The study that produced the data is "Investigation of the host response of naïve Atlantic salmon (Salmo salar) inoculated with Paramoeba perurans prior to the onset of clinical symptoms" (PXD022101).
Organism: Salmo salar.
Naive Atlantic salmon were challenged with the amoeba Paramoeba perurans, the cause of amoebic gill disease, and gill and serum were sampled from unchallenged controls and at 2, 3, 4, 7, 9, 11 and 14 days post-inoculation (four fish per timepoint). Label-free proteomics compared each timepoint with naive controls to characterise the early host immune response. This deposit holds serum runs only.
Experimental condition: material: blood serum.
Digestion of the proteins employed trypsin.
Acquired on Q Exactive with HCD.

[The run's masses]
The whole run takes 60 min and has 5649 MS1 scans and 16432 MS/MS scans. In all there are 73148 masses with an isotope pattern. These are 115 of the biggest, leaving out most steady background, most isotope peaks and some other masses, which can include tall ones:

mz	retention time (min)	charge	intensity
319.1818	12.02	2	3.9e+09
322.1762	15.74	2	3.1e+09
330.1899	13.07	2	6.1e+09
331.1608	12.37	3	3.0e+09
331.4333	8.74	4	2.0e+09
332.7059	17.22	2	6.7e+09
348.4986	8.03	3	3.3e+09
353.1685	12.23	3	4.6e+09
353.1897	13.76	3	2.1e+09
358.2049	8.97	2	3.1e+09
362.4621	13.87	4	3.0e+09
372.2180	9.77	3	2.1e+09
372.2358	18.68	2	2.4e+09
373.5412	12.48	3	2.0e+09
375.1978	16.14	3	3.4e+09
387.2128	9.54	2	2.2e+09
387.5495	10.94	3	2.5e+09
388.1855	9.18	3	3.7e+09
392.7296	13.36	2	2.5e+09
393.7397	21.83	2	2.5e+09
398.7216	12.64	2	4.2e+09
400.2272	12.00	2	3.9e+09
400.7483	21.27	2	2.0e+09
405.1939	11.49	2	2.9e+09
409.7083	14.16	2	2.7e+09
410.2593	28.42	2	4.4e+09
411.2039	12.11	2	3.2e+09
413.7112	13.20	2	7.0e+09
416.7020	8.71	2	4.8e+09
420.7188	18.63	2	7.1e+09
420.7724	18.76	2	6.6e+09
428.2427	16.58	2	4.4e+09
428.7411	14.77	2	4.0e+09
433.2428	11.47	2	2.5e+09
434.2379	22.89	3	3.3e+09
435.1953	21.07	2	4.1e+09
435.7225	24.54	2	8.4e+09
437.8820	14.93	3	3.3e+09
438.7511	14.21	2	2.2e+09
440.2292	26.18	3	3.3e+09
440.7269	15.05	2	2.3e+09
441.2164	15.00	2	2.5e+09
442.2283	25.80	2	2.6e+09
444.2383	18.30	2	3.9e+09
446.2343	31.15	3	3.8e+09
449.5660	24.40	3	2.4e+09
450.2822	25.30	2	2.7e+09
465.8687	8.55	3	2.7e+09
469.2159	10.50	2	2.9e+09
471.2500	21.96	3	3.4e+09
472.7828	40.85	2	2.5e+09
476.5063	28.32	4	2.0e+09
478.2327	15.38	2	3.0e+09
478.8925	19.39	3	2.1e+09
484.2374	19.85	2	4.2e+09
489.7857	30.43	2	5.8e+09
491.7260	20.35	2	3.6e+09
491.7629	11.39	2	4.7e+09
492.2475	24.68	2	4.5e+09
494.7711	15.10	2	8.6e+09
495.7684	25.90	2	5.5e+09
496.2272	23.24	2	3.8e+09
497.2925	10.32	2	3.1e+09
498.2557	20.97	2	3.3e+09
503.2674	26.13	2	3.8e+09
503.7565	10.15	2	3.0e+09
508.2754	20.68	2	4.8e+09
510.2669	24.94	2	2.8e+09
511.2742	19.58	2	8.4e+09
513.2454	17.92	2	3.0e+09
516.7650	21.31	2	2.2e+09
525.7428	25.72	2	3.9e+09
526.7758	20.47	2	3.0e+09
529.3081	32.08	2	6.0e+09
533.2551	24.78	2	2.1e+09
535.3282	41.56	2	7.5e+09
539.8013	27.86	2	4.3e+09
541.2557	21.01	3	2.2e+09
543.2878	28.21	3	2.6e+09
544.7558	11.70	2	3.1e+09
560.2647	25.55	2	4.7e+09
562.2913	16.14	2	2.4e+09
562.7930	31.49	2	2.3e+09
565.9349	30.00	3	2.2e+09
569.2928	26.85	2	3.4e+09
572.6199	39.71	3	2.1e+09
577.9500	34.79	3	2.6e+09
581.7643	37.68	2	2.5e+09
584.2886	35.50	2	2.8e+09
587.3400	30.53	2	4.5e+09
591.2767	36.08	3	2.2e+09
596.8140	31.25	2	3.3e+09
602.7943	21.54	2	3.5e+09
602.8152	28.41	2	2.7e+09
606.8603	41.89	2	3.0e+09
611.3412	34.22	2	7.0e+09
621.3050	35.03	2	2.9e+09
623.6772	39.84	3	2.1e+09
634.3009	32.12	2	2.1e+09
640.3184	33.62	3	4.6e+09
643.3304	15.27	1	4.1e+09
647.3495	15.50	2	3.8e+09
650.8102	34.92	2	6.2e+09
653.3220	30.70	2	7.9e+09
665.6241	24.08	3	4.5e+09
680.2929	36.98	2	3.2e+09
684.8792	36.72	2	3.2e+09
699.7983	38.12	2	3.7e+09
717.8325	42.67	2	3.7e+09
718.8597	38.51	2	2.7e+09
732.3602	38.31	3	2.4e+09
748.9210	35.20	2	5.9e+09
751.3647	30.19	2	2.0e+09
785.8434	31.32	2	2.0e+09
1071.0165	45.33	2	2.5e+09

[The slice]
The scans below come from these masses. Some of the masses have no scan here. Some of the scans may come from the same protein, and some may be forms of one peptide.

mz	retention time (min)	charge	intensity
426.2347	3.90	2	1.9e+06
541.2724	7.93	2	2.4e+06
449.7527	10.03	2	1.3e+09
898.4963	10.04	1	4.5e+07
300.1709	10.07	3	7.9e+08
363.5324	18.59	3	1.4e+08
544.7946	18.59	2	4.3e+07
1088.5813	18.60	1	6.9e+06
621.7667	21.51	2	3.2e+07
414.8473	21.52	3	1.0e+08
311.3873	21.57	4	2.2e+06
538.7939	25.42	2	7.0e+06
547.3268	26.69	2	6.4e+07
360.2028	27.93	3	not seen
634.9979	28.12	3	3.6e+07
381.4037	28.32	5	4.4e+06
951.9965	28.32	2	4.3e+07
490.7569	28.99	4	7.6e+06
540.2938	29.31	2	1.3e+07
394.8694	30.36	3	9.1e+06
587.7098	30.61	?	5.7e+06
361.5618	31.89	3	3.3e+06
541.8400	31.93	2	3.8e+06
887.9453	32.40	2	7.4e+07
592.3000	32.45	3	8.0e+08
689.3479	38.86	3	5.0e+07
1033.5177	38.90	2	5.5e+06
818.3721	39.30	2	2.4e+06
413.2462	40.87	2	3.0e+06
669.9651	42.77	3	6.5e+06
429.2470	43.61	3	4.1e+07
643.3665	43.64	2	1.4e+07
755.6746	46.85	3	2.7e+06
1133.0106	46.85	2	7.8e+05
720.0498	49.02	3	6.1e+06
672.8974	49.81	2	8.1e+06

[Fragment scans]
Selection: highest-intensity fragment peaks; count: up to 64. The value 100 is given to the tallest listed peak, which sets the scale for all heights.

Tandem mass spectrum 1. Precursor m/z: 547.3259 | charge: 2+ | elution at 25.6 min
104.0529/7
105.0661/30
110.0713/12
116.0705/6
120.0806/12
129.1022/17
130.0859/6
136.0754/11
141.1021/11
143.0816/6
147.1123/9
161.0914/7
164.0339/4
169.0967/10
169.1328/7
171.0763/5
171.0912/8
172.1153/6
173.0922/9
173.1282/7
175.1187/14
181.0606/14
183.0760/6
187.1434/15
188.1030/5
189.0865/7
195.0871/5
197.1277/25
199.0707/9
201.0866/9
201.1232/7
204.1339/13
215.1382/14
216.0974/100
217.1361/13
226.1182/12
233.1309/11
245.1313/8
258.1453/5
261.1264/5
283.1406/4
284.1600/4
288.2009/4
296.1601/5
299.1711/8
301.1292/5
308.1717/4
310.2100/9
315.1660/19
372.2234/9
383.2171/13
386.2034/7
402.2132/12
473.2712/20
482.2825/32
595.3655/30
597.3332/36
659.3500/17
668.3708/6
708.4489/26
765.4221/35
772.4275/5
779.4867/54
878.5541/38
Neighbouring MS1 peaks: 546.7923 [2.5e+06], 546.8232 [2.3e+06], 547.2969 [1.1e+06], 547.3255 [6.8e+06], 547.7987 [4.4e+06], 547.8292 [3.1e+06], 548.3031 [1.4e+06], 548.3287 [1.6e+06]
What each peak is: 216.0974 = b2 | 779.4867 = y7 | 878.5541 = y8 | 482.2825 = y4 | 595.3655 = y5 | 708.4489 = y6 | 315.1660 = b3 | 175.1187 = y1 | 110.0713 = H immonium | 199.0707 = b2-NH3 | 299.1711 = int. QVA | 386.2034 = b4 | 188.1030 = a2 | 288.2009 = y2 | 308.1717 = int. LGH
Leading candidate: SQVALLGHIR (very strong)
Source protein: Galectin-3-binding protein (LG3BP, B5X3W8)
Probably mixed in: LTIPAPQGPAK, 2+, precursor 546.83. Ions: 147.1123 = y1 | 215.1382 = b2 | 372.2234 = y4 | 597.3332 = y6 | 668.3708 = y7 | 765.4221 = y8

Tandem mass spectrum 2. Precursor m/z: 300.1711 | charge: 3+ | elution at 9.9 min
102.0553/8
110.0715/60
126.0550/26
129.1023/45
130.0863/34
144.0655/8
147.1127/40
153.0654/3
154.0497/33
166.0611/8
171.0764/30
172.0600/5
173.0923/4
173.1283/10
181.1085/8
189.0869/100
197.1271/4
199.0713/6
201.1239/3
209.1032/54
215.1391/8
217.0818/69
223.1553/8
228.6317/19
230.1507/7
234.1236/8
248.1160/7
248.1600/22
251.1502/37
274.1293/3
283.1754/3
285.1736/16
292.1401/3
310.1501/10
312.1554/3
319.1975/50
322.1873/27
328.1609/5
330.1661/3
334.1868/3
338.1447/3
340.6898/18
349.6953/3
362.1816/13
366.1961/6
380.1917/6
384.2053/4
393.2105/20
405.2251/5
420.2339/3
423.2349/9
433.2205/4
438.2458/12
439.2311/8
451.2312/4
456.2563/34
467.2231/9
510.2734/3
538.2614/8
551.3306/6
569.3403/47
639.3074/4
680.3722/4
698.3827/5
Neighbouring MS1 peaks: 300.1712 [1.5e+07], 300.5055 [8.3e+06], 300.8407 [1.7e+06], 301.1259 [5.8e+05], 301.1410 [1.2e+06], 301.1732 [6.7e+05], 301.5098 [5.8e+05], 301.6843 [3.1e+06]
What each peak is: 189.0869 = int. SE-CO | 217.0818 = int. SE | 110.0715 = H immonium | 209.1032 = int. HA | 319.1975 = y3 | 569.3403 = y5 | 129.1023 = y1-H2O | 147.1127 = y1 | 251.1502 = int. LH | 456.2563 = y4 | 130.0863 = y1-NH3 | 322.1873 = int. LHA | 248.1600 = y2 | 393.2105 = y7²⁺ | 228.6317 = y4²⁺ | 340.6898 = y6-H2O²⁺ | 285.1736 = y5²⁺ | 362.1816 = int. ELH-H2O | 438.2458 = y4-H2O | 173.1283 = a2 | 310.1501 = int. HAT | 467.2231 = int. SELH | 423.2349 = int. LHAT | 181.1085 = int. HA-CO | 223.1553 = int. LH-CO | 102.0553 = E immonium | 439.2311 = y4-NH3 | 230.1507 = y2-H2O | 380.1917 = int. ELH | 199.0713 = int. SE-H2O | 551.3306 = y5-H2O | 698.3827 = y6 | 451.2312 = int. ELHA | 173.0923 = int. AT | 384.2053 = y7-H2O²⁺ | 680.3722 = y6-H2O | 349.6953 = y6²⁺ | 201.1239 = b2 | 292.1401 = int. HAT-H2O | 330.1661 = b3 | 312.1554 = b3-H2O
Leading candidate: LSELHATK (very strong)
Source protein: a variant or close relative of Hemoglobin subunit alpha-4 (HBA4, B5XD73)

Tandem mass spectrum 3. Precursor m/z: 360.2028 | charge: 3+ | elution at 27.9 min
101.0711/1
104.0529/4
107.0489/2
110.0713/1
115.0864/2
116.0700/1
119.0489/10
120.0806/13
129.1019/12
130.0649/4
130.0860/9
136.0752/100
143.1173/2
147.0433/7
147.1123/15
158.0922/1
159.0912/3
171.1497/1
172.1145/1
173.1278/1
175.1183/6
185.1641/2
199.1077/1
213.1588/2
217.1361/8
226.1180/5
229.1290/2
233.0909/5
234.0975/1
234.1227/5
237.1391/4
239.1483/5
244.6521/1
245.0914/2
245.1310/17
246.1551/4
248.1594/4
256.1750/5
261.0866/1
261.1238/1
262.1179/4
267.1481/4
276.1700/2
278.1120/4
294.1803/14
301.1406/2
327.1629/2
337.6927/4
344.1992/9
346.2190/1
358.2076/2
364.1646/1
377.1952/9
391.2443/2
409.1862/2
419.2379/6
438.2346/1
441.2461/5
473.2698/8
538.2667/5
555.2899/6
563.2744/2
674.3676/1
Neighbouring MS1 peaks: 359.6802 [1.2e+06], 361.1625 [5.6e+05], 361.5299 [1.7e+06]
What each peak is: 136.0752 = Y immonium | 245.1310 = b2 | 147.1123 = y1 | 129.1019 = y1-H2O | 344.1992 = b3 | 130.0860 = y1-NH3 | 473.2698 = y4 | 217.1361 = a2 | 226.1180 = int. PQ | 248.1594 = y2 | 237.1391 = y4²⁺ | 104.0529 = M immonium | 213.1588 = int. LV | 327.1629 = int. PQT | 358.2076 = y3-H2O | 185.1641 = int. LV-CO | 116.0700 = y2-NH3²⁺ | 261.1238 = int. YP | 101.0711 = Q immonium
Leading candidate: MLVVYPQTK (strong)
Source protein: Hemoglobin subunit alpha-4 (HBA4, B5XD73) (or a close relative)

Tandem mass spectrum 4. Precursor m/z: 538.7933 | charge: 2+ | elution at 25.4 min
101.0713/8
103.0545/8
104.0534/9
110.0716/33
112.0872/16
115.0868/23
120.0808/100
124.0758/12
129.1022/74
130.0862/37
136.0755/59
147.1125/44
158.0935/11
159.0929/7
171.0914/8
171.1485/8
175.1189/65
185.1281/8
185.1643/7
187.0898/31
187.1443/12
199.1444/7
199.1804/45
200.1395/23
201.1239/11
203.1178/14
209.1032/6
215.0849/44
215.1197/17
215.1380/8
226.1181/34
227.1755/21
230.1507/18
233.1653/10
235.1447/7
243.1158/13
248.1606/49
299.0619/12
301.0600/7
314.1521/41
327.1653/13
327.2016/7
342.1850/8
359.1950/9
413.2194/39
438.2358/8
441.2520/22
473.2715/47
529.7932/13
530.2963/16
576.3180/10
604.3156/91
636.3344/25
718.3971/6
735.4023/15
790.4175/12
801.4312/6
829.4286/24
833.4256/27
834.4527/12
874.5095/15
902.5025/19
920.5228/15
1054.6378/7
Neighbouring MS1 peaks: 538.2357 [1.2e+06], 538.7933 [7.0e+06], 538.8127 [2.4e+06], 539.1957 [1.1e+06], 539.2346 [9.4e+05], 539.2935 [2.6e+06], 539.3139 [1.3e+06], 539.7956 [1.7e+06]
What each peak is: 129.1022 = y1-H2O | 248.1606 = y2 | 147.1125 = y1 | 130.0862 = y1-NH3 | 829.4286 = b7 | 230.1507 = a2 | 530.2963 = precursor-H2O²⁺+i | 529.7932 = precursor-H2O²⁺ | 359.1950 = b3 | 801.4312 = y7-H2O | 718.3971 = y6
Leading candidate: KETVEELTK (weak)
Source protein: Coronin (COR1A, C0H959), if the peptide is right

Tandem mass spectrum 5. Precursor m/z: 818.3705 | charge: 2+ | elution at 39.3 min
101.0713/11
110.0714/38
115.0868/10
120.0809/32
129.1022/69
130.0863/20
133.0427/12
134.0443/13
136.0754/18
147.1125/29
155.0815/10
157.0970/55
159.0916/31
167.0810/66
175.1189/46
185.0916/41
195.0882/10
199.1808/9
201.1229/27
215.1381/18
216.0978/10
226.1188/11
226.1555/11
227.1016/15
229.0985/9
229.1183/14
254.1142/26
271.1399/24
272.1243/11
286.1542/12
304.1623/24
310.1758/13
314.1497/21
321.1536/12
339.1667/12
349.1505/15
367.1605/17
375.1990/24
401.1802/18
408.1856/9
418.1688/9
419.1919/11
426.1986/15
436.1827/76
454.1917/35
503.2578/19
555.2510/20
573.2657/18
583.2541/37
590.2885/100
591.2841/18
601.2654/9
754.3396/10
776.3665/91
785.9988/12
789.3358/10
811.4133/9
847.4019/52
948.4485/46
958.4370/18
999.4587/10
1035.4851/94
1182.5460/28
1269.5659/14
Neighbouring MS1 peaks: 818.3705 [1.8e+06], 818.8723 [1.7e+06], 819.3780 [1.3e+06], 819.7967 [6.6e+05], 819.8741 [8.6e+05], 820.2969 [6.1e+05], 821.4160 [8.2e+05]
What each peak is: 590.2885 = y5 | 1035.4851 = y9 | 776.3665 = y6 | 436.1827 = b5-H2O | 167.0810 = int. SP-H2O | 157.0970 = int. SP-CO | 847.4019 = y7 | 948.4485 = y8 | 175.1189 = y1 | 185.0916 = int. SP | 583.2541 = b6-H2O | 454.1917 = b5 | 120.0809 = F immonium | 159.0916 = W immonium | 1182.5460 = y10 | 254.1142 = int. SPS-H2O | 304.1623 = y2 | 375.1990 = y3 | 503.2578 = y4 | 573.2657 = y5-NH3 | 367.1605 = b4 | 426.1986 = a5 | 349.1505 = b4-H2O | 1269.5659 = y11 | 286.1542 = y2-H2O | 339.1667 = a4 | 101.0713 = Q immonium | 419.1919 = int. SPSF | 272.1243 = int. SPS | 155.0815 = a2 | 789.3358 = b8 | 216.0978 = int. SQ | 754.3396 = y14-NH3²⁺ | 601.2654 = b6
Leading candidate: (pyro)-QASPSFSTAWSQAER (very strong)
Source protein: NAD(P)(+)--arginine ADP-ribosyltransferase (LOC106602776, A0A1S3RFN6)

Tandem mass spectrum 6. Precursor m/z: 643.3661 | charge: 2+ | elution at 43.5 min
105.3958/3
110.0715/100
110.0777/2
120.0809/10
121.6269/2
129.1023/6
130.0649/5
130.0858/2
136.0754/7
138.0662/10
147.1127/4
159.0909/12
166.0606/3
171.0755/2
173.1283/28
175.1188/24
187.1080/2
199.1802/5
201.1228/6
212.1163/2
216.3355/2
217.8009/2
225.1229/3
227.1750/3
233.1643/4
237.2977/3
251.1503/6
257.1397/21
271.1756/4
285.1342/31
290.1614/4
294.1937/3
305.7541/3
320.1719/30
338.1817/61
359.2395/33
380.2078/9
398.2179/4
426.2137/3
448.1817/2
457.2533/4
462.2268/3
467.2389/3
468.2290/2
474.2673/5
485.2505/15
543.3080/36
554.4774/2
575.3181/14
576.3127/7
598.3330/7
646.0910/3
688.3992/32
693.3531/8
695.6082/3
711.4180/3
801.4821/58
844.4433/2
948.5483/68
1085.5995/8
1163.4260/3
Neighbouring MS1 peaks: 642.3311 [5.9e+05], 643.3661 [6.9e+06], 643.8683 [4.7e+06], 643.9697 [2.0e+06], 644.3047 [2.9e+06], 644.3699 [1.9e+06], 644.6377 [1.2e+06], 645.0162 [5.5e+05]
What each peak is: 110.0715 = H immonium | 948.5483 = y8 | 338.1817 = b3 | 801.4821 = y7 | 543.3080 = y9²⁺ | 359.2395 = y3 | 688.3992 = y6 | 285.1342 = int. HF | 320.1719 = b3-H2O | 173.1283 = a2 | 175.1188 = y1 | 257.1397 = int. HF-CO | 485.2505 = b4 | 575.3181 = y5 | 120.0809 = F immonium | 1085.5995 = y9 | 598.3330 = b5 | 251.1503 = int. LH | 201.1228 = b2 | 474.2673 = y4 | 199.1802 = int. LL-CO | 457.2533 = a4 | 398.2179 = int. LHF | 271.1756 = y2-NH3 | 467.2389 = b4-H2O | 711.4180 = b6 | 227.1750 = int. LL
Leading candidate: SLHFLLTDALR (very strong)
Source protein: NAD(P)(+)--arginine ADP-ribosyltransferase (LOC106602776, A0A1S3RFN6)

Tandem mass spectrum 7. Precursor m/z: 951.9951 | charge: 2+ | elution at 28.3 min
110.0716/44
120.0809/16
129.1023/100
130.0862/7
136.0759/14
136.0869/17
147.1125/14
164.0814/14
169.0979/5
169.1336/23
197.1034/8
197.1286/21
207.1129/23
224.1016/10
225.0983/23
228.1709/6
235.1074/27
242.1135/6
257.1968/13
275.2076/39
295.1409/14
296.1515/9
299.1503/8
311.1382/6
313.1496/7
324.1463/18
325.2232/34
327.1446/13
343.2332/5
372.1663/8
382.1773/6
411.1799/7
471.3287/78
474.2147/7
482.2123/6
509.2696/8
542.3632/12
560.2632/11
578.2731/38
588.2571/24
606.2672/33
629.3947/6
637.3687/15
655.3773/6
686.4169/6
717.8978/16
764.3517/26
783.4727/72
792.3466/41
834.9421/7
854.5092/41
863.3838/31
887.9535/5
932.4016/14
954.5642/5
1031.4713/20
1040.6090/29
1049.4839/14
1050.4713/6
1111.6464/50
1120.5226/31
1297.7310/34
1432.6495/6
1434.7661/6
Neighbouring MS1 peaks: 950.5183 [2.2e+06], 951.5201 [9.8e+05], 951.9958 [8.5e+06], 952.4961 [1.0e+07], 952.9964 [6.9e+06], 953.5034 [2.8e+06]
What each peak is: 129.1023 = y1-H2O | 471.3287 = y4 | 783.4727 = y8 | 1111.6464 = y12 | 110.0716 = H immonium | 854.5092 = y9 | 792.3466 = b6 | 275.2076 = y2 | 578.2731 = a5 | 1297.7310 = y13 | 325.2232 = int. PVK | 606.2672 = b5 | 1120.5226 = b10 | 863.3838 = b7 | 1040.6090 = y11 | 235.1074 = b2 | 764.3517 = a6 | 588.2571 = b5-H2O | 207.1129 = a2 | 225.0983 = int. SH | 169.1336 = int. PV-CO | 197.1286 = int. PV | 1031.4713 = b9-H2O | 324.1463 = int. HW | 717.8978 = y14²⁺ | 120.0809 = F immonium | 1049.4839 = b9 | 932.4016 = b8-H2O | 136.0759 = Y immonium | 147.1125 = y1 | 257.1968 = y2-H2O | 542.3632 = y5 | 224.1016 = int. PGS-H2O | 296.1515 = int. HW-CO | 372.1663 = int. FSH | 509.2696 = int. PGSAPV | 197.1034 = int. SH-CO | 313.1496 = int. APGS | 130.0862 = y1-NH3 | 411.1799 = int. SHW | 834.9421 = y16²⁺ | 311.1382 = int. YF | 242.1135 = int. PGS | 382.1773 = b3 | 629.3947 = y6 | 228.1709 = int. VK | 686.4169 = y7 | 482.2123 = int. SHWA | 169.0979 = int. AP
Leading candidate: AYFSHWASVAPGSAPVKK (very strong)
Source protein: Hemoglobin subunit alpha-4 (HBA4, B5XD73) (or a close relative)

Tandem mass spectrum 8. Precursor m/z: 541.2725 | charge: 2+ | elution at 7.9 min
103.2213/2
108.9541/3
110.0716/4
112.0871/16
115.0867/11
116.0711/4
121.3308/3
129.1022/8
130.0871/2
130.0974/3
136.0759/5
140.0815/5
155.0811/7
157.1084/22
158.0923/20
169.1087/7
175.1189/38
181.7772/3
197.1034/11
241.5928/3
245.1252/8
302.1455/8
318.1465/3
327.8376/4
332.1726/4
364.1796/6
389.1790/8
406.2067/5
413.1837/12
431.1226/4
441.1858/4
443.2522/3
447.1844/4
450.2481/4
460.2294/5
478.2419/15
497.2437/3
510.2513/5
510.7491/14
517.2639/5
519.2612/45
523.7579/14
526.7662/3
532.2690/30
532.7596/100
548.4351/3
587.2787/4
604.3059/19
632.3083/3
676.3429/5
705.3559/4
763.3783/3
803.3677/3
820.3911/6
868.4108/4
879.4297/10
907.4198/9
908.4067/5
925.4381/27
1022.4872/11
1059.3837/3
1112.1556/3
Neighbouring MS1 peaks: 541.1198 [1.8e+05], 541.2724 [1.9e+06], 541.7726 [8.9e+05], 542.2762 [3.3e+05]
What each peak is: 532.7596 = precursor-NH3²⁺ | 175.1189 = y1 | 532.2690 = precursor-H2O²⁺ | 925.4381 = y9 | 157.1084 = y1-H2O | 158.0923 = y1-NH3 | 604.3059 = y6 | 112.0871 = R-NH3 immonium | 478.2419 = b4 | 197.1034 = b2-NH3 | 879.4297 = a9 | 907.4198 = b9 | 302.1455 = y3-NH3 | 245.1252 = y2-NH3 | 389.1790 = y4-NH3 | 820.3911 = b8 | 676.3429 = b6 | 908.4067 = y9-NH3 | 136.0759 = Y immonium | 406.2067 = y4 | 460.2294 = b4-H2O | 450.2481 = a4 | 587.2787 = y6-NH3 | 705.3559 = y7 | 868.4108 = y8 | 763.3783 = b7 | 803.3677 = b8-NH3
Leading candidate: RGYTPTSGSR (very strong)
Source protein: Beta-2-glycoprotein 1 (LOC106564885, A0A1S3L7B6)

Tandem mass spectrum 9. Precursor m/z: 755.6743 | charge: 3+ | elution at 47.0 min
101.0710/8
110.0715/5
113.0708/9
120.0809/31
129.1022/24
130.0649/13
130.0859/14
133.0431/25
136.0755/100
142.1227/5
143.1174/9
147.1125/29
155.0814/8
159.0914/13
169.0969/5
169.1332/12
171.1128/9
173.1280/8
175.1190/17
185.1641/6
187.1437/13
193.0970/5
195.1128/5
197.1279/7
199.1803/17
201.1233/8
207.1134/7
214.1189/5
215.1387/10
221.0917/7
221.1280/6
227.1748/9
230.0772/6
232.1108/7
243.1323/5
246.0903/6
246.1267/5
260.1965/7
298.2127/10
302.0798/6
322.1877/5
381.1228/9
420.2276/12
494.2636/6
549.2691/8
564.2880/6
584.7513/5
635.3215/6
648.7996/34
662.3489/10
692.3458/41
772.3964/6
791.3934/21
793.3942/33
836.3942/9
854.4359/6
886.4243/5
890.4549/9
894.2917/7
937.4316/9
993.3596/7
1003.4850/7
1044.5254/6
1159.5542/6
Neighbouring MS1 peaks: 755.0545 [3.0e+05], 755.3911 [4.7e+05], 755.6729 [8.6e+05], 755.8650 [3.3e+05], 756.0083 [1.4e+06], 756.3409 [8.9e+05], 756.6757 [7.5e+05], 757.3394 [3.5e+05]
What each peak is: 136.0755 = Y immonium | 147.1125 = y1 | 133.0431 = C(cam) immonium | 129.1022 = y1-H2O | 791.3934 = y6 | 130.0859 = y1-NH3 | 420.2276 = y3 | 662.3489 = y5 | 890.4549 = y7 | 836.3942 = y14²⁺ | 381.1228 = b3 | 549.2691 = y4 | 894.2917 = b7 | 260.1965 = y2 | 993.3596 = b8 | 221.0917 = b2 | 1159.5542 = y10 | 494.2636 = y8²⁺ | 1044.5254 = y9 | 193.0970 = a2
Leading candidate: YGC(cam)NVDYVLDGPVEIEC(cam)LK with a sodium ion in place of a proton (+21.982 Da) (unlocalised) (strong)
Source protein: Beta-2-glycoprotein 1 (LOC106564885, A0A1S3L7B6)

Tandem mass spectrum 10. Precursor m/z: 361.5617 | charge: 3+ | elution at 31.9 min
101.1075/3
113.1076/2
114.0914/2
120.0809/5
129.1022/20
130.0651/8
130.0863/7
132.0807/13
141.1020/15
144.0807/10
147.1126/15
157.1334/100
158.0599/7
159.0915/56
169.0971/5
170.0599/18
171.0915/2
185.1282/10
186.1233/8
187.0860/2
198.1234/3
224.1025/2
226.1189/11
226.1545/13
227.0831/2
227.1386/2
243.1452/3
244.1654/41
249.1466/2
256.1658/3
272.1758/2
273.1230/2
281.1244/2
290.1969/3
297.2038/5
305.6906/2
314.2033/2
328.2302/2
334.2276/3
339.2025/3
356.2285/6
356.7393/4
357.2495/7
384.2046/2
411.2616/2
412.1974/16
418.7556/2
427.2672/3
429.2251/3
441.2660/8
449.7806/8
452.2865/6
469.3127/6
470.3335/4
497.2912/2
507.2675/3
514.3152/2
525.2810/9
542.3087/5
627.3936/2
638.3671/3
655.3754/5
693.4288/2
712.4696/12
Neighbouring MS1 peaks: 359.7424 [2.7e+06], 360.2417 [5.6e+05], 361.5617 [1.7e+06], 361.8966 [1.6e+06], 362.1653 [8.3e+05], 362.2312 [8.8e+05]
What each peak is: 157.1334 = a2 | 159.0915 = W immonium | 244.1654 = y2 | 129.1022 = y1-H2O | 147.1126 = y1 | 226.1545 = y2-H2O | 712.4696 = y6 | 185.1282 = b2 | 441.2660 = y7-NH3²⁺ | 449.7806 = y7²⁺ | 357.2495 = y3 | 130.0863 = y1-NH3 | 356.2285 = int. GK(cam)I | 469.3127 = int. GK(cam)IL | 542.3087 = int. IWGK(cam) | 356.7393 = y6²⁺ | 470.3335 = y4 | 429.2251 = int. WGK(cam) | 243.1452 = int. GK(cam) | 101.1075 = K immonium | 227.1386 = y2-NH3 | 328.2302 = y5²⁺
Leading candidate: AIWGK(cam)ILPK (strong)
Source protein: Hemoglobin subunit alpha-4 (HBA4, B5XD73) (or a close relative)

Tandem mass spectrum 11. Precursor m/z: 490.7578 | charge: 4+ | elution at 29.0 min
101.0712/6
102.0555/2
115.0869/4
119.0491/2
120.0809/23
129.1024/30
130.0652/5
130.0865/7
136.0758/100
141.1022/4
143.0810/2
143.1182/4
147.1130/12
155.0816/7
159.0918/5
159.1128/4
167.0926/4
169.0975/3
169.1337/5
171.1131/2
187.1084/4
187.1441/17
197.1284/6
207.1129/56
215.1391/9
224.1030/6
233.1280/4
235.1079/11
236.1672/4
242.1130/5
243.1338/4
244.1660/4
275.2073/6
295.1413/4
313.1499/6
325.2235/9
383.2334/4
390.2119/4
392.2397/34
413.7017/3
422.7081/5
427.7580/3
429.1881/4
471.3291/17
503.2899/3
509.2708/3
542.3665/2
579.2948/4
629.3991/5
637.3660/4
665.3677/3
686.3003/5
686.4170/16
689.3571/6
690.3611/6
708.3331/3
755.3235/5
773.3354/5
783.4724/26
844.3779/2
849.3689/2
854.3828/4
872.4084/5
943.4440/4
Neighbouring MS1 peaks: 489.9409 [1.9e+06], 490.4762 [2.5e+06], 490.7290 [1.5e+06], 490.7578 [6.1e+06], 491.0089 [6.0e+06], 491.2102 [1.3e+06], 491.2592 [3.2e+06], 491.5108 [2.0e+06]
Relative to scan 7, the neutral mass is about 57.03 Da heavier. The peaks in common include scan 7's b2, y1, y2, y4, y5, y6, y7 and y8. Moved by the same mass: that scan's b6 to 849.3689.
What each peak is: 136.0758 = Y immonium | 207.1129 = a2 | 392.2397 = y8²⁺ | 129.1024 = y1-H2O | 783.4724 = y8 | 120.0809 = F immonium | 471.3291 = y4 | 686.4170 = y7 | 147.1130 = y1 | 235.1079 = b2 | 325.2235 = int. PVK | 130.0865 = y1-NH3 | 155.0816 = int. PG | 275.2073 = y2 | 224.1030 = int. PGS-H2O | 313.1499 = int. APGS | 197.1284 = int. PV | 169.1337 = int. PV-CO | 159.0918 = W immonium | 242.1130 = int. PGS | 629.3991 = y6 | 143.1182 = int. VA-CO | 159.1128 = int. SV-CO | 187.1084 = int. SV | 236.1672 = y4²⁺ | 429.1881 = int. FSH(cam) | 141.1022 = int. AP-CO | 383.2334 = y8-H2O²⁺ | 427.7580 = y9²⁺ | 509.2708 = int. PGSAPV | 169.0975 = int. AP | 542.3665 = y5 | 849.3689 = b6 | 171.1131 = int. VA
Leading candidate: AYFSH(cam)WASVAPGSAPVKK (moderate)
Source protein: Hemoglobin subunit alpha-4 (HBA4, B5XD73) (or a close relative), if the peptide is right

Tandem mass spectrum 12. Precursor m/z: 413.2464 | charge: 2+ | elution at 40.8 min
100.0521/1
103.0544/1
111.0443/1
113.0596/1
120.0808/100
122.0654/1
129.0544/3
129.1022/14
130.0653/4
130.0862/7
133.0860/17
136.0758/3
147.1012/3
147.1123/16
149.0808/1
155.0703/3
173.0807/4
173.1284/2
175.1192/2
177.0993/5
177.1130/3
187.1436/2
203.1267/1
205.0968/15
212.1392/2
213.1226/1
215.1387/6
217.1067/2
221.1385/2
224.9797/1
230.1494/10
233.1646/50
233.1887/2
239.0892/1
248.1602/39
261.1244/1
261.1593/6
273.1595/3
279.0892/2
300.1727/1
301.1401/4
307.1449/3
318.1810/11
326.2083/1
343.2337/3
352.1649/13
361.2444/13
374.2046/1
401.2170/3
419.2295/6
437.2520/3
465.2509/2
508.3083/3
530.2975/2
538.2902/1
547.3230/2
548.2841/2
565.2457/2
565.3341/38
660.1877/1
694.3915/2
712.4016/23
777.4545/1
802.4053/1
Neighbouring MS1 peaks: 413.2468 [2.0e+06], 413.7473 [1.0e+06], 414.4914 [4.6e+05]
What each peak is: 120.0808 = F immonium | 233.1646 = a2 | 248.1602 = y2 | 565.3341 = y5 | 712.4016 = y6 | 147.1123 = y1 | 205.0968 = int. FG | 129.1022 = y1-H2O | 352.1649 = int. FGF | 361.2444 = y3 | 318.1810 = b3 | 230.1494 = y2-H2O | 130.0862 = y1-NH3 | 261.1593 = b2 | 419.2295 = int. GFLT | 215.1387 = int. LT | 343.2337 = y3-H2O | 508.3083 = y4 | 437.2520 = a4 | 547.3230 = y5-H2O | 694.3915 = y6-H2O | 187.1436 = int. LT-CO | 465.2509 = b4 | 300.1727 = b3-H2O
Leading candidate: LFGFLTK (very strong)
Source protein: a variant or close relative of Hemoglobin subunit alpha-4 (HBA4, B5XD73)

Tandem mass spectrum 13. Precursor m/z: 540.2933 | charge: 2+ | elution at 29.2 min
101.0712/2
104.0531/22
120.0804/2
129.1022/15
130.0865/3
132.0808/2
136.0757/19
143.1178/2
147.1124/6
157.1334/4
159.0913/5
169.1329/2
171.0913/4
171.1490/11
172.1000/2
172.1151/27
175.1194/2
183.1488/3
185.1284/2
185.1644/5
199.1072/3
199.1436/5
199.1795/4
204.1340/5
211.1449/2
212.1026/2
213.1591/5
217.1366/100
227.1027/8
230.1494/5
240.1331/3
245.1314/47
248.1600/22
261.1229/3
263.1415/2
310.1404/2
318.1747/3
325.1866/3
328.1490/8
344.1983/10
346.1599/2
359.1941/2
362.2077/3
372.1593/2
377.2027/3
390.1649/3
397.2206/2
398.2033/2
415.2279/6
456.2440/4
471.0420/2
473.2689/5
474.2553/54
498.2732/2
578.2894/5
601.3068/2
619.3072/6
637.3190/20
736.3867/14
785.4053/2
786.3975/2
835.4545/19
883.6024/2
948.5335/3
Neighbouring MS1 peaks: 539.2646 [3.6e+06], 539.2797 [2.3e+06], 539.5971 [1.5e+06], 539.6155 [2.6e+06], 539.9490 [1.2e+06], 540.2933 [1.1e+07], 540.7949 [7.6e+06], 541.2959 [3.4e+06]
Relative to scan 3, this peptide measures about 0.99 Da heavier. The peaks in common include scan 3's b2, b3, y1 and y2. Moved by the same mass: that scan's y4 to 474.2553.
What each peak is: 217.1366 = a2 | 474.2553 = y4 | 245.1314 = b2 | 104.0531 = M immonium | 248.1600 = y2 | 637.3190 = y5 | 136.0757 = Y immonium | 835.4545 = y7 | 129.1022 = y1-H2O | 736.3867 = y6 | 171.1490 = int. VV-CO | 344.1983 = b3 | 227.1027 = int. PQ(deam) | 328.1490 = int. PQ(deam)T | 147.1124 = y1 | 619.3072 = y5-H2O | 199.1436 = int. VV | 213.1591 = int. LV | 185.1644 = int. LV-CO | 230.1494 = y2-H2O | 456.2440 = y4-H2O | 390.1649 = int. YPQ(deam) | 948.5335 = y8 | 130.0865 = y1-NH3 | 377.2027 = y3 | 261.1229 = int. YP | 199.1072 = int. PQ(deam)-CO | 362.2077 = int. VVY | 359.1941 = y3-H2O | 310.1404 = int. PQ(deam)T-H2O
Leading candidate: MLVVYPQ(deam)TK (very strong)
Source protein: Hemoglobin subunit alpha-4 (HBA4, B5XD73) (or a close relative)

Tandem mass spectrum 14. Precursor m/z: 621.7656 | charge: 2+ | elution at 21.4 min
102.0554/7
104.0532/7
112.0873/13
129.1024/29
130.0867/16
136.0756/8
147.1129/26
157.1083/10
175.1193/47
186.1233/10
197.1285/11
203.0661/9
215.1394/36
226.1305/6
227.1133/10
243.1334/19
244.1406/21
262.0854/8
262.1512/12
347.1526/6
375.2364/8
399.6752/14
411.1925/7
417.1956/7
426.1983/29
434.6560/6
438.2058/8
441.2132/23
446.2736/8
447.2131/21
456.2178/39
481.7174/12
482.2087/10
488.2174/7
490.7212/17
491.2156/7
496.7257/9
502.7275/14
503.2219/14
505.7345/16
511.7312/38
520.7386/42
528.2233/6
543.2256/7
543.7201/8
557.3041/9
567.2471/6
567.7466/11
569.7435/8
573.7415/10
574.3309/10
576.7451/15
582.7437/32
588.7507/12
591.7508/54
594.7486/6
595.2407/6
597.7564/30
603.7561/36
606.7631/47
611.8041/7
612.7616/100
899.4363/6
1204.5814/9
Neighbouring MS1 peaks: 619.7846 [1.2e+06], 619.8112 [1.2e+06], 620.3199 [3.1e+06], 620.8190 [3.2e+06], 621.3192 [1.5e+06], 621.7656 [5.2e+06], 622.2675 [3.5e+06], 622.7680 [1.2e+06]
What each peak is: 612.7616 = precursor-H2O²⁺ | 175.1193 = y1 | 520.7386 = y9²⁺ | 456.2178 = y8²⁺ | 511.7312 = y9-H2O²⁺ | 447.2131 = y8-H2O²⁺ | 244.1406 = y2-H2O | 399.6752 = y7²⁺ | 112.0873 = R-NH3 immonium | 262.1512 = y2 | 157.1083 = y1-H2O | 574.3309 = y5 | 203.0661 = b2 | 557.3041 = y5-NH3 | 375.2364 = y3 | 446.2736 = y4 | 569.7435 = y10-NH3²⁺ | 102.0554 = E immonium
Leading candidate: SDEIGEQALSR plus a calcium ion in place of two protons (+37.947 Da), site not determined (strong)
Source protein: Hemoglobin subunit alpha-4 (HBA4, B5XD73) (or a close relative)

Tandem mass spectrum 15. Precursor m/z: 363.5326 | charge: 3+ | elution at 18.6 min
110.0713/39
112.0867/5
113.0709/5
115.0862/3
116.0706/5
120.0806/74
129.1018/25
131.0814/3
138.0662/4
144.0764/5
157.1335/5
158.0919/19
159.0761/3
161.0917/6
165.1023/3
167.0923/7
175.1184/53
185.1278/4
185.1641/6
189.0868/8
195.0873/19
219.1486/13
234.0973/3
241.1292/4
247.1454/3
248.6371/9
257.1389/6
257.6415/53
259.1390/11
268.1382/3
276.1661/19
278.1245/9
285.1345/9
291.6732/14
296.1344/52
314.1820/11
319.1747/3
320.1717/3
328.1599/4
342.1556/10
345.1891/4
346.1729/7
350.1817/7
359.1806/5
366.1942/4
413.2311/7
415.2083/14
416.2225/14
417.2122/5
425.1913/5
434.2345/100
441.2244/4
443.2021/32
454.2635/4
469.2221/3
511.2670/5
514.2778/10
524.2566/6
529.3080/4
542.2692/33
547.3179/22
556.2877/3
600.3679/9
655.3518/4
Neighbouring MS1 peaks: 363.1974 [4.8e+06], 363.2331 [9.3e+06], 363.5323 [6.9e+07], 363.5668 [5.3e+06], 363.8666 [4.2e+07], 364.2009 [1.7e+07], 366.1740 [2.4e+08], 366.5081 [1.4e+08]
What each peak is: 434.2345 = y4 | 120.0806 = F immonium | 175.1184 = y1 | 296.1344 = b3 | 110.0713 = H immonium | 542.2692 = b5 | 443.2021 = b4 | 547.3179 = y5 | 158.0919 = y1-NH3 | 195.0873 = int. GH | 276.1661 = y2 | 415.2083 = a4 | 416.2225 = y4-H2O | 219.1486 = int. FV-CO | 259.1390 = y2-NH3 | 342.1556 = int. GHF | 514.2778 = a5 | 285.1345 = int. HF | 278.1245 = b3-H2O | 189.0868 = int. ST | 167.0923 = int. GH-CO | 346.1729 = y3-NH3 | 161.0917 = int. ST-CO | 524.2566 = b5-H2O | 257.1389 = int. HF-CO | 425.1913 = b4-H2O | 112.0867 = R-NH3 immonium | 417.2122 = y4-NH3 | 157.1335 = int. LA-CO | 345.1891 = y3-H2O | 655.3518 = b6 | 441.2244 = int. GHFV | 529.3080 = y5-H2O | 185.1278 = int. LA | 159.0761 = b2 | 131.0814 = a2 | 319.1747 = b6-H2O²⁺ | 268.1382 = a3 | 247.1454 = int. FV
Leading candidate: TGHFVLASTR (very strong)
Source protein: NAD(P)(+)--arginine ADP-ribosyltransferase (LOC106602776, A0A1S3RFN6)

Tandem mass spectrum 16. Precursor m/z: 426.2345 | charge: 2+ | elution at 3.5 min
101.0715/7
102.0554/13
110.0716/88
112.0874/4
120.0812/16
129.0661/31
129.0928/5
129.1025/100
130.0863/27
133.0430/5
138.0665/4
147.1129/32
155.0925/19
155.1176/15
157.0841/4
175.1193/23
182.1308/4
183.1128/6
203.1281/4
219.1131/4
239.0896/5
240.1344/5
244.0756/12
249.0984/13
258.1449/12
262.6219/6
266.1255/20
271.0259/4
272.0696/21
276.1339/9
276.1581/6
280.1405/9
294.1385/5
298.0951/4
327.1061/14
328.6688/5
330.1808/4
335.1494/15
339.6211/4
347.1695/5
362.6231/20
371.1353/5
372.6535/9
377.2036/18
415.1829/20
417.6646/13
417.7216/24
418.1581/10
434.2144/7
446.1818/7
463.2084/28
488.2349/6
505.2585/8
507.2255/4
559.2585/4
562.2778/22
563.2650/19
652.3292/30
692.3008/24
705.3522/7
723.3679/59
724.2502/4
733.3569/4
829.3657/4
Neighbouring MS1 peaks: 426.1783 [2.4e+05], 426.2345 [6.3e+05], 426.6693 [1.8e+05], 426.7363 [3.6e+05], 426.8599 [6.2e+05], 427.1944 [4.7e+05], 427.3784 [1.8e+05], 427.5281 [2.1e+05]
What each peak is: 129.1025 = y1-H2O | 723.3679 = y6 | 147.1129 = y1 | 652.3292 = y5 | 130.0863 = y1-NH3 | 417.7216 = precursor-NH3²⁺ | 377.2036 = y3 | 120.0812 = F immonium | 102.0554 = E immonium | 258.1449 = y2-H2O | 505.2585 = y4 | 101.0715 = Q immonium | 705.3522 = b6 | 183.1128 = b2-NH3 | 276.1581 = y2 | 488.2349 = y4-NH3 | 347.1695 = int. AFQ | 330.1808 = b3-NH3 | 182.1308 = b2-H2O
Leading candidate: KAFQTEK (very strong)
Source protein: Angiotensinogen (ANGT, B5X4A7)

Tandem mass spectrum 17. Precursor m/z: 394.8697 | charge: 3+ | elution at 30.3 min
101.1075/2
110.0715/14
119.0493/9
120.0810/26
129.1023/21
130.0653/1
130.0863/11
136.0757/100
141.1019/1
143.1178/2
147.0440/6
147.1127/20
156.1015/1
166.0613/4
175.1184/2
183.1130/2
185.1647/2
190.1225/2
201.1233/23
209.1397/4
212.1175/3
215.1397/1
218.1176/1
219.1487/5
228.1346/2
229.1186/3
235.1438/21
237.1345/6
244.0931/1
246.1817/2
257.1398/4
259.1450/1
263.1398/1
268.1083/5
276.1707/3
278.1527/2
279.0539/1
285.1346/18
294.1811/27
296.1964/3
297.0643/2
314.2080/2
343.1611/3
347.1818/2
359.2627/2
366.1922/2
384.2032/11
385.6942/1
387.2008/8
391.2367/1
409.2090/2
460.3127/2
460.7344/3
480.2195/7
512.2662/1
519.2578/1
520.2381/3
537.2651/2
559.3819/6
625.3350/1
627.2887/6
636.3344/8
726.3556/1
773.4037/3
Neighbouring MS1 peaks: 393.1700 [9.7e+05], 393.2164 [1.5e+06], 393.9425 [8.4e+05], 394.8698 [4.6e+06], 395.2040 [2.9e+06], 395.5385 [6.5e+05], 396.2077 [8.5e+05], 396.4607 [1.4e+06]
What each peak is: 136.0757 = Y immonium | 294.1811 = y2 | 120.0810 = F immonium | 129.1023 = y1-H2O | 235.1438 = a2 | 147.1127 = y1 | 285.1346 = int. FH | 110.0715 = H immonium | 384.2032 = int. VFH | 130.0863 = y1-NH3 | 636.3344 = y5 | 387.2008 = y6²⁺ | 480.2195 = int. HVQD | 237.1345 = int. HV | 209.1397 = int. HV-CO | 257.1398 = int. FH-CO | 460.7344 = y7²⁺ | 520.2381 = y4-NH3 | 276.1707 = y2-H2O | 343.1611 = int. VQD | 537.2651 = y4 | 228.1346 = int. VQ | 409.2090 = y3 | 101.1075 = K immonium | 244.0931 = int. QD | 263.1398 = b2 | 519.2578 = y4-H2O
Leading candidate: YVFHVQDFK (very strong)
Source protein: Galectin-3-binding protein (LG3BP, B5X3W8)

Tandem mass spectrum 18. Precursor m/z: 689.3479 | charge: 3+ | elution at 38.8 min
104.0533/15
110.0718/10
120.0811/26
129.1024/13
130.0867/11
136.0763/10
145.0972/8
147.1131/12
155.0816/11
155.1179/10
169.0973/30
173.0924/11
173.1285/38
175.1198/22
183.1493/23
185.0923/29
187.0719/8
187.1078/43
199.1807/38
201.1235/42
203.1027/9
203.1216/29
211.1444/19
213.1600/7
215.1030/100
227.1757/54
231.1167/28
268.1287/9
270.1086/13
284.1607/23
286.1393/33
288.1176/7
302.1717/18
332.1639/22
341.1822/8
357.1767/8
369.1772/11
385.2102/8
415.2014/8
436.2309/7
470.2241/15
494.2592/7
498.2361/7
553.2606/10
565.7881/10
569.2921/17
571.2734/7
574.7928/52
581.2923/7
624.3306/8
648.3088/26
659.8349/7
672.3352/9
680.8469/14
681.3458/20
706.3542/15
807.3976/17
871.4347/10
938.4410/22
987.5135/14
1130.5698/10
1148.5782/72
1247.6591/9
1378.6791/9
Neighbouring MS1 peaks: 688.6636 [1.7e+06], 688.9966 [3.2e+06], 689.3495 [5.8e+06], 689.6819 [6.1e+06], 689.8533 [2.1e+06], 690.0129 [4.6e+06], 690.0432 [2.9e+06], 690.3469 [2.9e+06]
What each peak is: 215.1030 = b2 | 1148.5782 = y10 | 574.7928 = y10²⁺ | 187.1078 = a2 | 201.1235 = int. TV | 173.1285 = int. TV-CO | 286.1393 = b3 | 203.1216 = int. VM-CO | 185.0923 = int. TT-H2O | 231.1167 = int. VM | 183.1493 = int. PL-CO | 284.1607 = int. TTV-H2O | 332.1639 = int. TVM | 938.4410 = y8 | 681.3458 = y12-H2O²⁺+i | 211.1444 = int. PL | 302.1717 = int. TTV | 807.3976 = y7 | 569.2921 = y5 | 104.0533 = M immonium | 470.2241 = b5-H2O | 706.3542 = y6 | 680.8469 = y12-H2O²⁺ | 270.1086 = int. DAT-H2O | 129.1024 = y1-H2O | 147.1131 = y1 | 155.0816 = int. AT-H2O | 369.1772 = b4-H2O | 130.0867 = y1-NH3 | 173.0924 = int. AT | 136.0763 = Y immonium | 110.0718 = H immonium | 1130.5698 = y10-H2O | 565.7881 = y10-H2O²⁺ | 1247.6591 = y11 | 203.1027 = int. TT | 1378.6791 = y12 | 268.1287 = b3-H2O | 624.3306 = y11²⁺ | 145.0972 = int. AT-CO | 187.0719 = int. DA | 288.1176 = int. DAT | 571.2734 = b6-H2O
Leading candidate: VDATTTVMVPLMTHTGTYK (very strong)
Source protein: Angiotensinogen (ANGT, B5X4A7)

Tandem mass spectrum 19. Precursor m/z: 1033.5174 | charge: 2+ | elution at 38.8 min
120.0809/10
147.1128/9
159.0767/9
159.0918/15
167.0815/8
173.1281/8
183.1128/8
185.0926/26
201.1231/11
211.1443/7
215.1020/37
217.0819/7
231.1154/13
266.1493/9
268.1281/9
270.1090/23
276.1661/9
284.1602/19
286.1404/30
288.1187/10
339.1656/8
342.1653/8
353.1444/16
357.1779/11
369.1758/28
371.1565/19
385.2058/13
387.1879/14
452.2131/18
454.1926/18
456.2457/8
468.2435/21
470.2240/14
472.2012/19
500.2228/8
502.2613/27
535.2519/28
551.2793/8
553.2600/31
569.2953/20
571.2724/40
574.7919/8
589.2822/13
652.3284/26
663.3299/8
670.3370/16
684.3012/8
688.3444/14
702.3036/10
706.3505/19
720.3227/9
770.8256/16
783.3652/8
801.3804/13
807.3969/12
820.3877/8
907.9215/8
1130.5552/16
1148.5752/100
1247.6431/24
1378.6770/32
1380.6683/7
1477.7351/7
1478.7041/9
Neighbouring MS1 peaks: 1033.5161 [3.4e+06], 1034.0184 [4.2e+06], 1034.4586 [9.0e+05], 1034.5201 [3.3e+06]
The same neutral mass as scan 18, at another charge and at about the same time. The peaks in common include scan 18's y1, y5, y6, y7, y10, y10²⁺, y11 and y12.
What each peak is: 1148.5752 = y10 | 571.2724 = b6-H2O | 215.1020 = b2 | 1378.6770 = y12 | 286.1404 = b3 | 369.1758 = b4-H2O | 1247.6431 = y11 | 270.1090 = int. DAT-H2O | 468.2435 = y4 | 569.2953 = y5 | 706.3505 = y6 | 1130.5552 = y10-H2O | 670.3370 = b7-H2O | 387.1879 = b4 | 688.3444 = b7 | 470.2240 = b5-H2O | 589.2822 = b6 | 801.3804 = b8-H2O | 231.1154 = int. VM | 807.3969 = y7 | 201.1231 = int. TV | 288.1187 = int. DAT | 159.0767 = int. TG | 147.1128 = y1 | 268.1281 = b3-H2O | 183.1128 = int. TV-H2O | 574.7919 = y10²⁺ | 551.2793 = y5-H2O | 173.1281 = int. TV-CO | 211.1443 = int. PL | 1477.7351 = y13
Leading candidate: VDATTTVMVPLMTHTGTYK (very strong)
Source protein: Angiotensinogen (ANGT, B5X4A7)

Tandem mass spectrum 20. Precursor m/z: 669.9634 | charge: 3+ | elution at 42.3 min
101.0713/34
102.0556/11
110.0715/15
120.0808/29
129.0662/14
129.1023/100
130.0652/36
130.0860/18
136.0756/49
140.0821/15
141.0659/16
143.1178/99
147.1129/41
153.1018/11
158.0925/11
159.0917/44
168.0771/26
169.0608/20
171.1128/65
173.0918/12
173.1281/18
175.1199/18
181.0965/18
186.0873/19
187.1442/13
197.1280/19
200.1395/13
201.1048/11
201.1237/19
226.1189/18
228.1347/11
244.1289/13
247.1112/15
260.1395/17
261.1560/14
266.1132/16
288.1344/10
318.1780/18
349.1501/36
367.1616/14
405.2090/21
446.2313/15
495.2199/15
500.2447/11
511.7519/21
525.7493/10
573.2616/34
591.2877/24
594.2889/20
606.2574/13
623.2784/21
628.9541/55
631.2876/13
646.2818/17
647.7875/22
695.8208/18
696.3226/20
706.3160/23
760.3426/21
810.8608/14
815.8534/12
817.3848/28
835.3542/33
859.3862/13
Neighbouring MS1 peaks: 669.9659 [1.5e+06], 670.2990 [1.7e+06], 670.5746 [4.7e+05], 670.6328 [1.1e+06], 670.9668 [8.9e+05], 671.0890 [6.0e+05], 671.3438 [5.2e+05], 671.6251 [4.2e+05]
What each peak is: none
Leading candidate: unknown

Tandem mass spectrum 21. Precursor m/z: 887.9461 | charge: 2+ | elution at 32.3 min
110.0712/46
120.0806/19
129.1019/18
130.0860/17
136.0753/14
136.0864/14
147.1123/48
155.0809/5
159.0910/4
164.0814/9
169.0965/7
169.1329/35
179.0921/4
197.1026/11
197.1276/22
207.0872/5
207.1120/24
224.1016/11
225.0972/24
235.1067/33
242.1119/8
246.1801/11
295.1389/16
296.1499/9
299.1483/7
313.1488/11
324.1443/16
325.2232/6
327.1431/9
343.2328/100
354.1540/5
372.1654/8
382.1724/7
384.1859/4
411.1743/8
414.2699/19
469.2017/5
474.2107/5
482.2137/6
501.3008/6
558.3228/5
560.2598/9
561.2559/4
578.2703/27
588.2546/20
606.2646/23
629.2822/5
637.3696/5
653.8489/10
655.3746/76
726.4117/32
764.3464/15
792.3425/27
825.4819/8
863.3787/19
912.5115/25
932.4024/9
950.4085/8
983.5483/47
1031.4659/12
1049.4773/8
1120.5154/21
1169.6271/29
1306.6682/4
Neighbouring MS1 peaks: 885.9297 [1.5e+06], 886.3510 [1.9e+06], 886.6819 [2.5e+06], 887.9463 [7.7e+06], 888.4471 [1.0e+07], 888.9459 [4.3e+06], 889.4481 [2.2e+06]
Against scan 7, the neutral mass is about 128.10 Da lighter. Shared peaks include that scan's b2, b3, b5, b6, b7, b9, b10 and y1. Moved by the same mass: that scan's y4 to 343.2328 (y3 here), y5 to 414.2699 (y4 here), y6 to 501.3008 (y5 here), y7 to 558.3228 (y6 here), y8 to 655.3746 (y7 here).
What each peak is: 343.2328 = y3 | 655.3746 = y7 | 147.1123 = y1 | 983.5483 = y11 | 110.0712 = H immonium | 169.1329 = int. PV-CO | 235.1067 = b2 | 726.4117 = y8 | 1169.6271 = y12 | 578.2703 = a5 | 792.3425 = b6 | 912.5115 = y10 | 207.1120 = a2 | 225.0972 = int. SH | 606.2646 = b5 | 197.1276 = int. PV | 1120.5154 = b10 | 588.2546 = b5-H2O | 120.0806 = F immonium | 414.2699 = y4 | 863.3787 = b7 | 129.1019 = y1-H2O | 130.0860 = y1-NH3 | 324.1443 = int. HW | 764.3464 = a6 | 136.0753 = Y immonium | 1031.4659 = b9-H2O | 246.1801 = y2 | 224.1016 = int. PGS-H2O | 313.1488 = int. APGS | 197.1026 = int. SH-CO | 653.8489 = y13²⁺ | 296.1499 = int. HW-CO | 932.4024 = b8-H2O | 825.4819 = y9 | 1049.4773 = b9 | 242.1119 = int. PGS | 950.4085 = b8 | 411.1743 = int. SHW | 372.1654 = int. FSH | 382.1724 = b3 | 169.0965 = int. AP | 325.2232 = y3-H2O | 501.3008 = y5 | 482.2137 = int. SHWA | 155.0809 = int. PG | 558.3228 = y6 | 469.2017 = b4 | 207.0872 = int. SH-H2O | 354.1540 = int. FSH-H2O | 637.3696 = y7-H2O | 159.0910 = W immonium
Leading candidate: AYFSHWASVAPGSAPVK (very strong)
Source protein: Hemoglobin subunit alpha-4 (HBA4, B5XD73) (or a close relative)

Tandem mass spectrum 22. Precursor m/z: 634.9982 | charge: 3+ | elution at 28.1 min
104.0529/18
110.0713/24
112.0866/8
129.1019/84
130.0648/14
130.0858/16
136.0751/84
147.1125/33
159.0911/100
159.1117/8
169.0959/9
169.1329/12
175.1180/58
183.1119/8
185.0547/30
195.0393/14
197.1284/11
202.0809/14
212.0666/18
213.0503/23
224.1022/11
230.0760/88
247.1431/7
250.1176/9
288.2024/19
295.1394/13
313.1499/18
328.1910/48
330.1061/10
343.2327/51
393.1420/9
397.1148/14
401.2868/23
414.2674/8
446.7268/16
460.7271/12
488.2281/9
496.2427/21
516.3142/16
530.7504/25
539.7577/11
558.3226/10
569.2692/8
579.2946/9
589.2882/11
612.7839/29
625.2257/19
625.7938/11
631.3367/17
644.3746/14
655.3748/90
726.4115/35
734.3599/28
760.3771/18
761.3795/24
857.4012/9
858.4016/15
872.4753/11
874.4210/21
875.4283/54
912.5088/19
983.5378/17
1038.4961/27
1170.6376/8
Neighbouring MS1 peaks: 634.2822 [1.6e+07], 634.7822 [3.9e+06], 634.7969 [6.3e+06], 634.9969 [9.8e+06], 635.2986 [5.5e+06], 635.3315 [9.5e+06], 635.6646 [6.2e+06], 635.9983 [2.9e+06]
Against scan 21, the neutral mass is about 128.10 Da heavier. Shared peaks include that scan's y1, y3, y4, y6, y7, y8, y10 and y11. Moved by the same mass: that scan's b5 to 734.3599 (b6 here).
What each peak is: 159.0911 = W immonium | 655.3748 = y7 | 136.0751 = Y immonium | 129.1019 = y1-H2O | 343.2327 = y3 | 328.1910 = y7²⁺ | 726.4115 = y8 | 147.1125 = y1 | 734.3599 = b6 | 530.7504 = b9-H2O²⁺ | 110.0713 = H immonium | 496.2427 = b8²⁺ | 912.5088 = y10 | 313.1499 = int. APGS | 983.5378 = y11 | 130.0858 = y1-NH3 | 169.1329 = int. PV-CO | 460.7271 = b7²⁺ | 539.7577 = b9²⁺ | 197.1284 = int. PV | 589.2882 = b10²⁺ | 558.3226 = y6 | 579.2946 = b5-H2O | 169.0959 = int. AP | 183.1119 = b2-NH3 | 414.2674 = y4
Leading candidate: KAYFSHWASVAPGSAPVK (very strong)
Source protein: Hemoglobin subunit alpha-4 (HBA4, B5XD73) (or a close relative)

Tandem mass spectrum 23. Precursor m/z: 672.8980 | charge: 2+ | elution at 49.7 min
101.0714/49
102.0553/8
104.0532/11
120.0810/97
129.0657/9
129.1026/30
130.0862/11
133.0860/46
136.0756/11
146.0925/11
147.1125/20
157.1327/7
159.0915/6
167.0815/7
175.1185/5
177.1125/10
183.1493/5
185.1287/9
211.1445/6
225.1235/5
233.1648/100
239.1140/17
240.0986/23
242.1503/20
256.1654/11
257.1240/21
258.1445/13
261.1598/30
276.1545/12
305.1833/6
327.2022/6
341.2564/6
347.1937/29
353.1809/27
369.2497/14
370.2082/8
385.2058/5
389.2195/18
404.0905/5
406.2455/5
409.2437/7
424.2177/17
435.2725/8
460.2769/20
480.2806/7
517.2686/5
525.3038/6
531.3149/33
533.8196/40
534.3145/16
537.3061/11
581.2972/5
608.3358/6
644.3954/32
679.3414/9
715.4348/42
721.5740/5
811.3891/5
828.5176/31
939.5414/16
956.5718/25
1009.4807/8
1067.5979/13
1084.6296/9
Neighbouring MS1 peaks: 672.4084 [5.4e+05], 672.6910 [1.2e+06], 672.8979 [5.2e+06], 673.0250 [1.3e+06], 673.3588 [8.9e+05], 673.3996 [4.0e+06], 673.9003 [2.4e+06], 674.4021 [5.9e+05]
What each peak is: 233.1648 = a2 | 120.0810 = F immonium | 101.0714 = Q immonium | 715.4348 = y7 | 533.8196 = y10-H2O²⁺ | 531.3149 = y5 | 644.3954 = y6 | 828.5176 = y8 | 129.1026 = y1-H2O | 261.1598 = b2 | 347.1937 = y3 | 956.5718 = y9 | 257.1240 = int. QQ | 147.1125 = y1 | 460.2769 = y4 | 242.1503 = int. LQ | 389.2195 = b3 | 939.5414 = y9-NH3 | 534.3145 = y10-NH3²⁺ | 369.2497 = int. LALA | 258.1445 = y2-H2O | 1067.5979 = y10-NH3 | 276.1545 = y2 | 256.1654 = int. ALA | 130.0862 = y1-NH3 | 185.1287 = int. LA | 1084.6296 = y10 | 370.2082 = int. LQQ | 102.0553 = E immonium | 157.1327 = int. LA-CO | 385.2058 = int. ALAE | 517.2686 = b4 | 406.2455 = y8-NH3²⁺
Leading candidate: FLQQLALALAEK (very strong)
Source protein: Hemoglobin subunit alpha-4 (HBA4, B5XD73) (or a close relative)

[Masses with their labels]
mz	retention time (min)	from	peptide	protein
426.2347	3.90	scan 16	KAFQTEK	ANGT
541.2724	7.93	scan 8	RGYTPTSGSR	Beta-2-glycoprotein 1 (A0A1S3L7B6)
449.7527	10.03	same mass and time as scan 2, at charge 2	LSELHATK	a variant or close relative of HBA4
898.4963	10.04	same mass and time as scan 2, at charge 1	LSELHATK	a variant or close relative of HBA4
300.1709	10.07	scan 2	LSELHATK	a variant or close relative of HBA4
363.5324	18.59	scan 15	TGHFVLASTR	NAD(P)(+)--arginine ADP-ribosyltransferase (A0A1S3RFN6)
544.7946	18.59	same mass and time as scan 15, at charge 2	TGHFVLASTR	NAD(P)(+)--arginine ADP-ribosyltransferase (A0A1S3RFN6)
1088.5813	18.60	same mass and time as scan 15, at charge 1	TGHFVLASTR	NAD(P)(+)--arginine ADP-ribosyltransferase (A0A1S3RFN6)
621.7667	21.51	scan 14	SDEIGEQALSR and a calcium ion in place of two protons (+37.947 Da), position not fixed by the fragments	HBA4 (or a close relative)
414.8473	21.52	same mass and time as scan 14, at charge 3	SDEIGEQALSR, carrying a calcium ion in place of two protons (+37.947 Da) at an undetermined site	HBA4 (or a close relative)
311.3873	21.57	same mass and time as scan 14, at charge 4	SDEIGEQALSR, carrying a calcium ion in place of two protons (+37.947 Da) at an undetermined site	HBA4 (or a close relative)
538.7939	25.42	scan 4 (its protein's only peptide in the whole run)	KETVEELTK (only a guess)	COR1A, if the peptide is right (rests on one peptide)
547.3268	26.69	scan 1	SQVALLGHIR	LG3BP
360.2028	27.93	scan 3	MLVVYPQTK	HBA4 (or a close relative)
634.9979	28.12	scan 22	KAYFSHWASVAPGSAPVK	HBA4 (or a close relative)
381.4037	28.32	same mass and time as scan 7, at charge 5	AYFSHWASVAPGSAPVKK	HBA4 (or a close relative)
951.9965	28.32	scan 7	AYFSHWASVAPGSAPVKK	HBA4 (or a close relative)
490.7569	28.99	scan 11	AYFSH(cam)WASVAPGSAPVKK (uncertain)	HBA4 (or a close relative), if the peptide is right
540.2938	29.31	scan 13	MLVVYPQ(deam)TK	HBA4 (or a close relative)
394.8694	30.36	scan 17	YVFHVQDFK	LG3BP
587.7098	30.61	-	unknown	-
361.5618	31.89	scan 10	AIWGK(cam)ILPK	HBA4 (or a close relative)
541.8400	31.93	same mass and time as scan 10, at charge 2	AIWGK(cam)ILPK	HBA4 (or a close relative)
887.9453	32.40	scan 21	AYFSHWASVAPGSAPVK	HBA4 (or a close relative)
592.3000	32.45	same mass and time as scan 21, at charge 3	AYFSHWASVAPGSAPVK	HBA4 (or a close relative)
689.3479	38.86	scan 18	VDATTTVMVPLMTHTGTYK	ANGT
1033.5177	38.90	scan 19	VDATTTVMVPLMTHTGTYK	ANGT
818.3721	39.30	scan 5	(pyro)-QASPSFSTAWSQAER	NAD(P)(+)--arginine ADP-ribosyltransferase (A0A1S3RFN6)
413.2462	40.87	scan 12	LFGFLTK	a variant or close relative of HBA4
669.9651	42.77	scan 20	unknown	-
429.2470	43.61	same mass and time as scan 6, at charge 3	SLHFLLTDALR	NAD(P)(+)--arginine ADP-ribosyltransferase (A0A1S3RFN6)
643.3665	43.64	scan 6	SLHFLLTDALR	NAD(P)(+)--arginine ADP-ribosyltransferase (A0A1S3RFN6)
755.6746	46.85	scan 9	YGC(cam)NVDYVLDGPVEIEC(cam)LK with a sodium ion in place of a proton (+21.982 Da) (unlocalised)	Beta-2-glycoprotein 1 (A0A1S3L7B6)
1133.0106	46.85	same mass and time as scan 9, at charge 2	YGC(cam)NVDYVLDGPVEIEC(cam)LK plus a sodium ion in place of a proton (+21.982 Da), site not determined	Beta-2-glycoprotein 1 (A0A1S3L7B6)
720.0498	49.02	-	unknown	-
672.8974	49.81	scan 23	FLQQLALALAEK	HBA4 (or a close relative)

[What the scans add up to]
- Scans 1 and 17: 2 peptides of Galectin-3-binding protein (LG3BP, B5X3W8). These scans cover residues 368-377 and 555-563 of its 597 residues.
- Scans 2, 3, 7, 10, 12, 13, 14, 21, 22 and 23: 9 peptides of Hemoglobin subunit alpha-4 (HBA4, B5XD73) or of its close relatives. Scan 11 may belong here too.
- Scans 5, 6 and 15: 3 peptides of NAD(P)(+)--arginine ADP-ribosyltransferase (LOC106602776, A0A1S3RFN6). These scans cover residues 65-79, 132-142 and 182-191 of its 272 residues.
- Scans 8 and 9: 2 peptides of Beta-2-glycoprotein 1 (LOC106564885, A0A1S3L7B6). These scans cover residues 55-64 and 234-252 of its 351 residues.
- Scans 16, 18 and 19: 2 peptides of Angiotensinogen (ANGT, B5X4A7). These scans cover residues 262-268 and 276-294 of its 459 residues.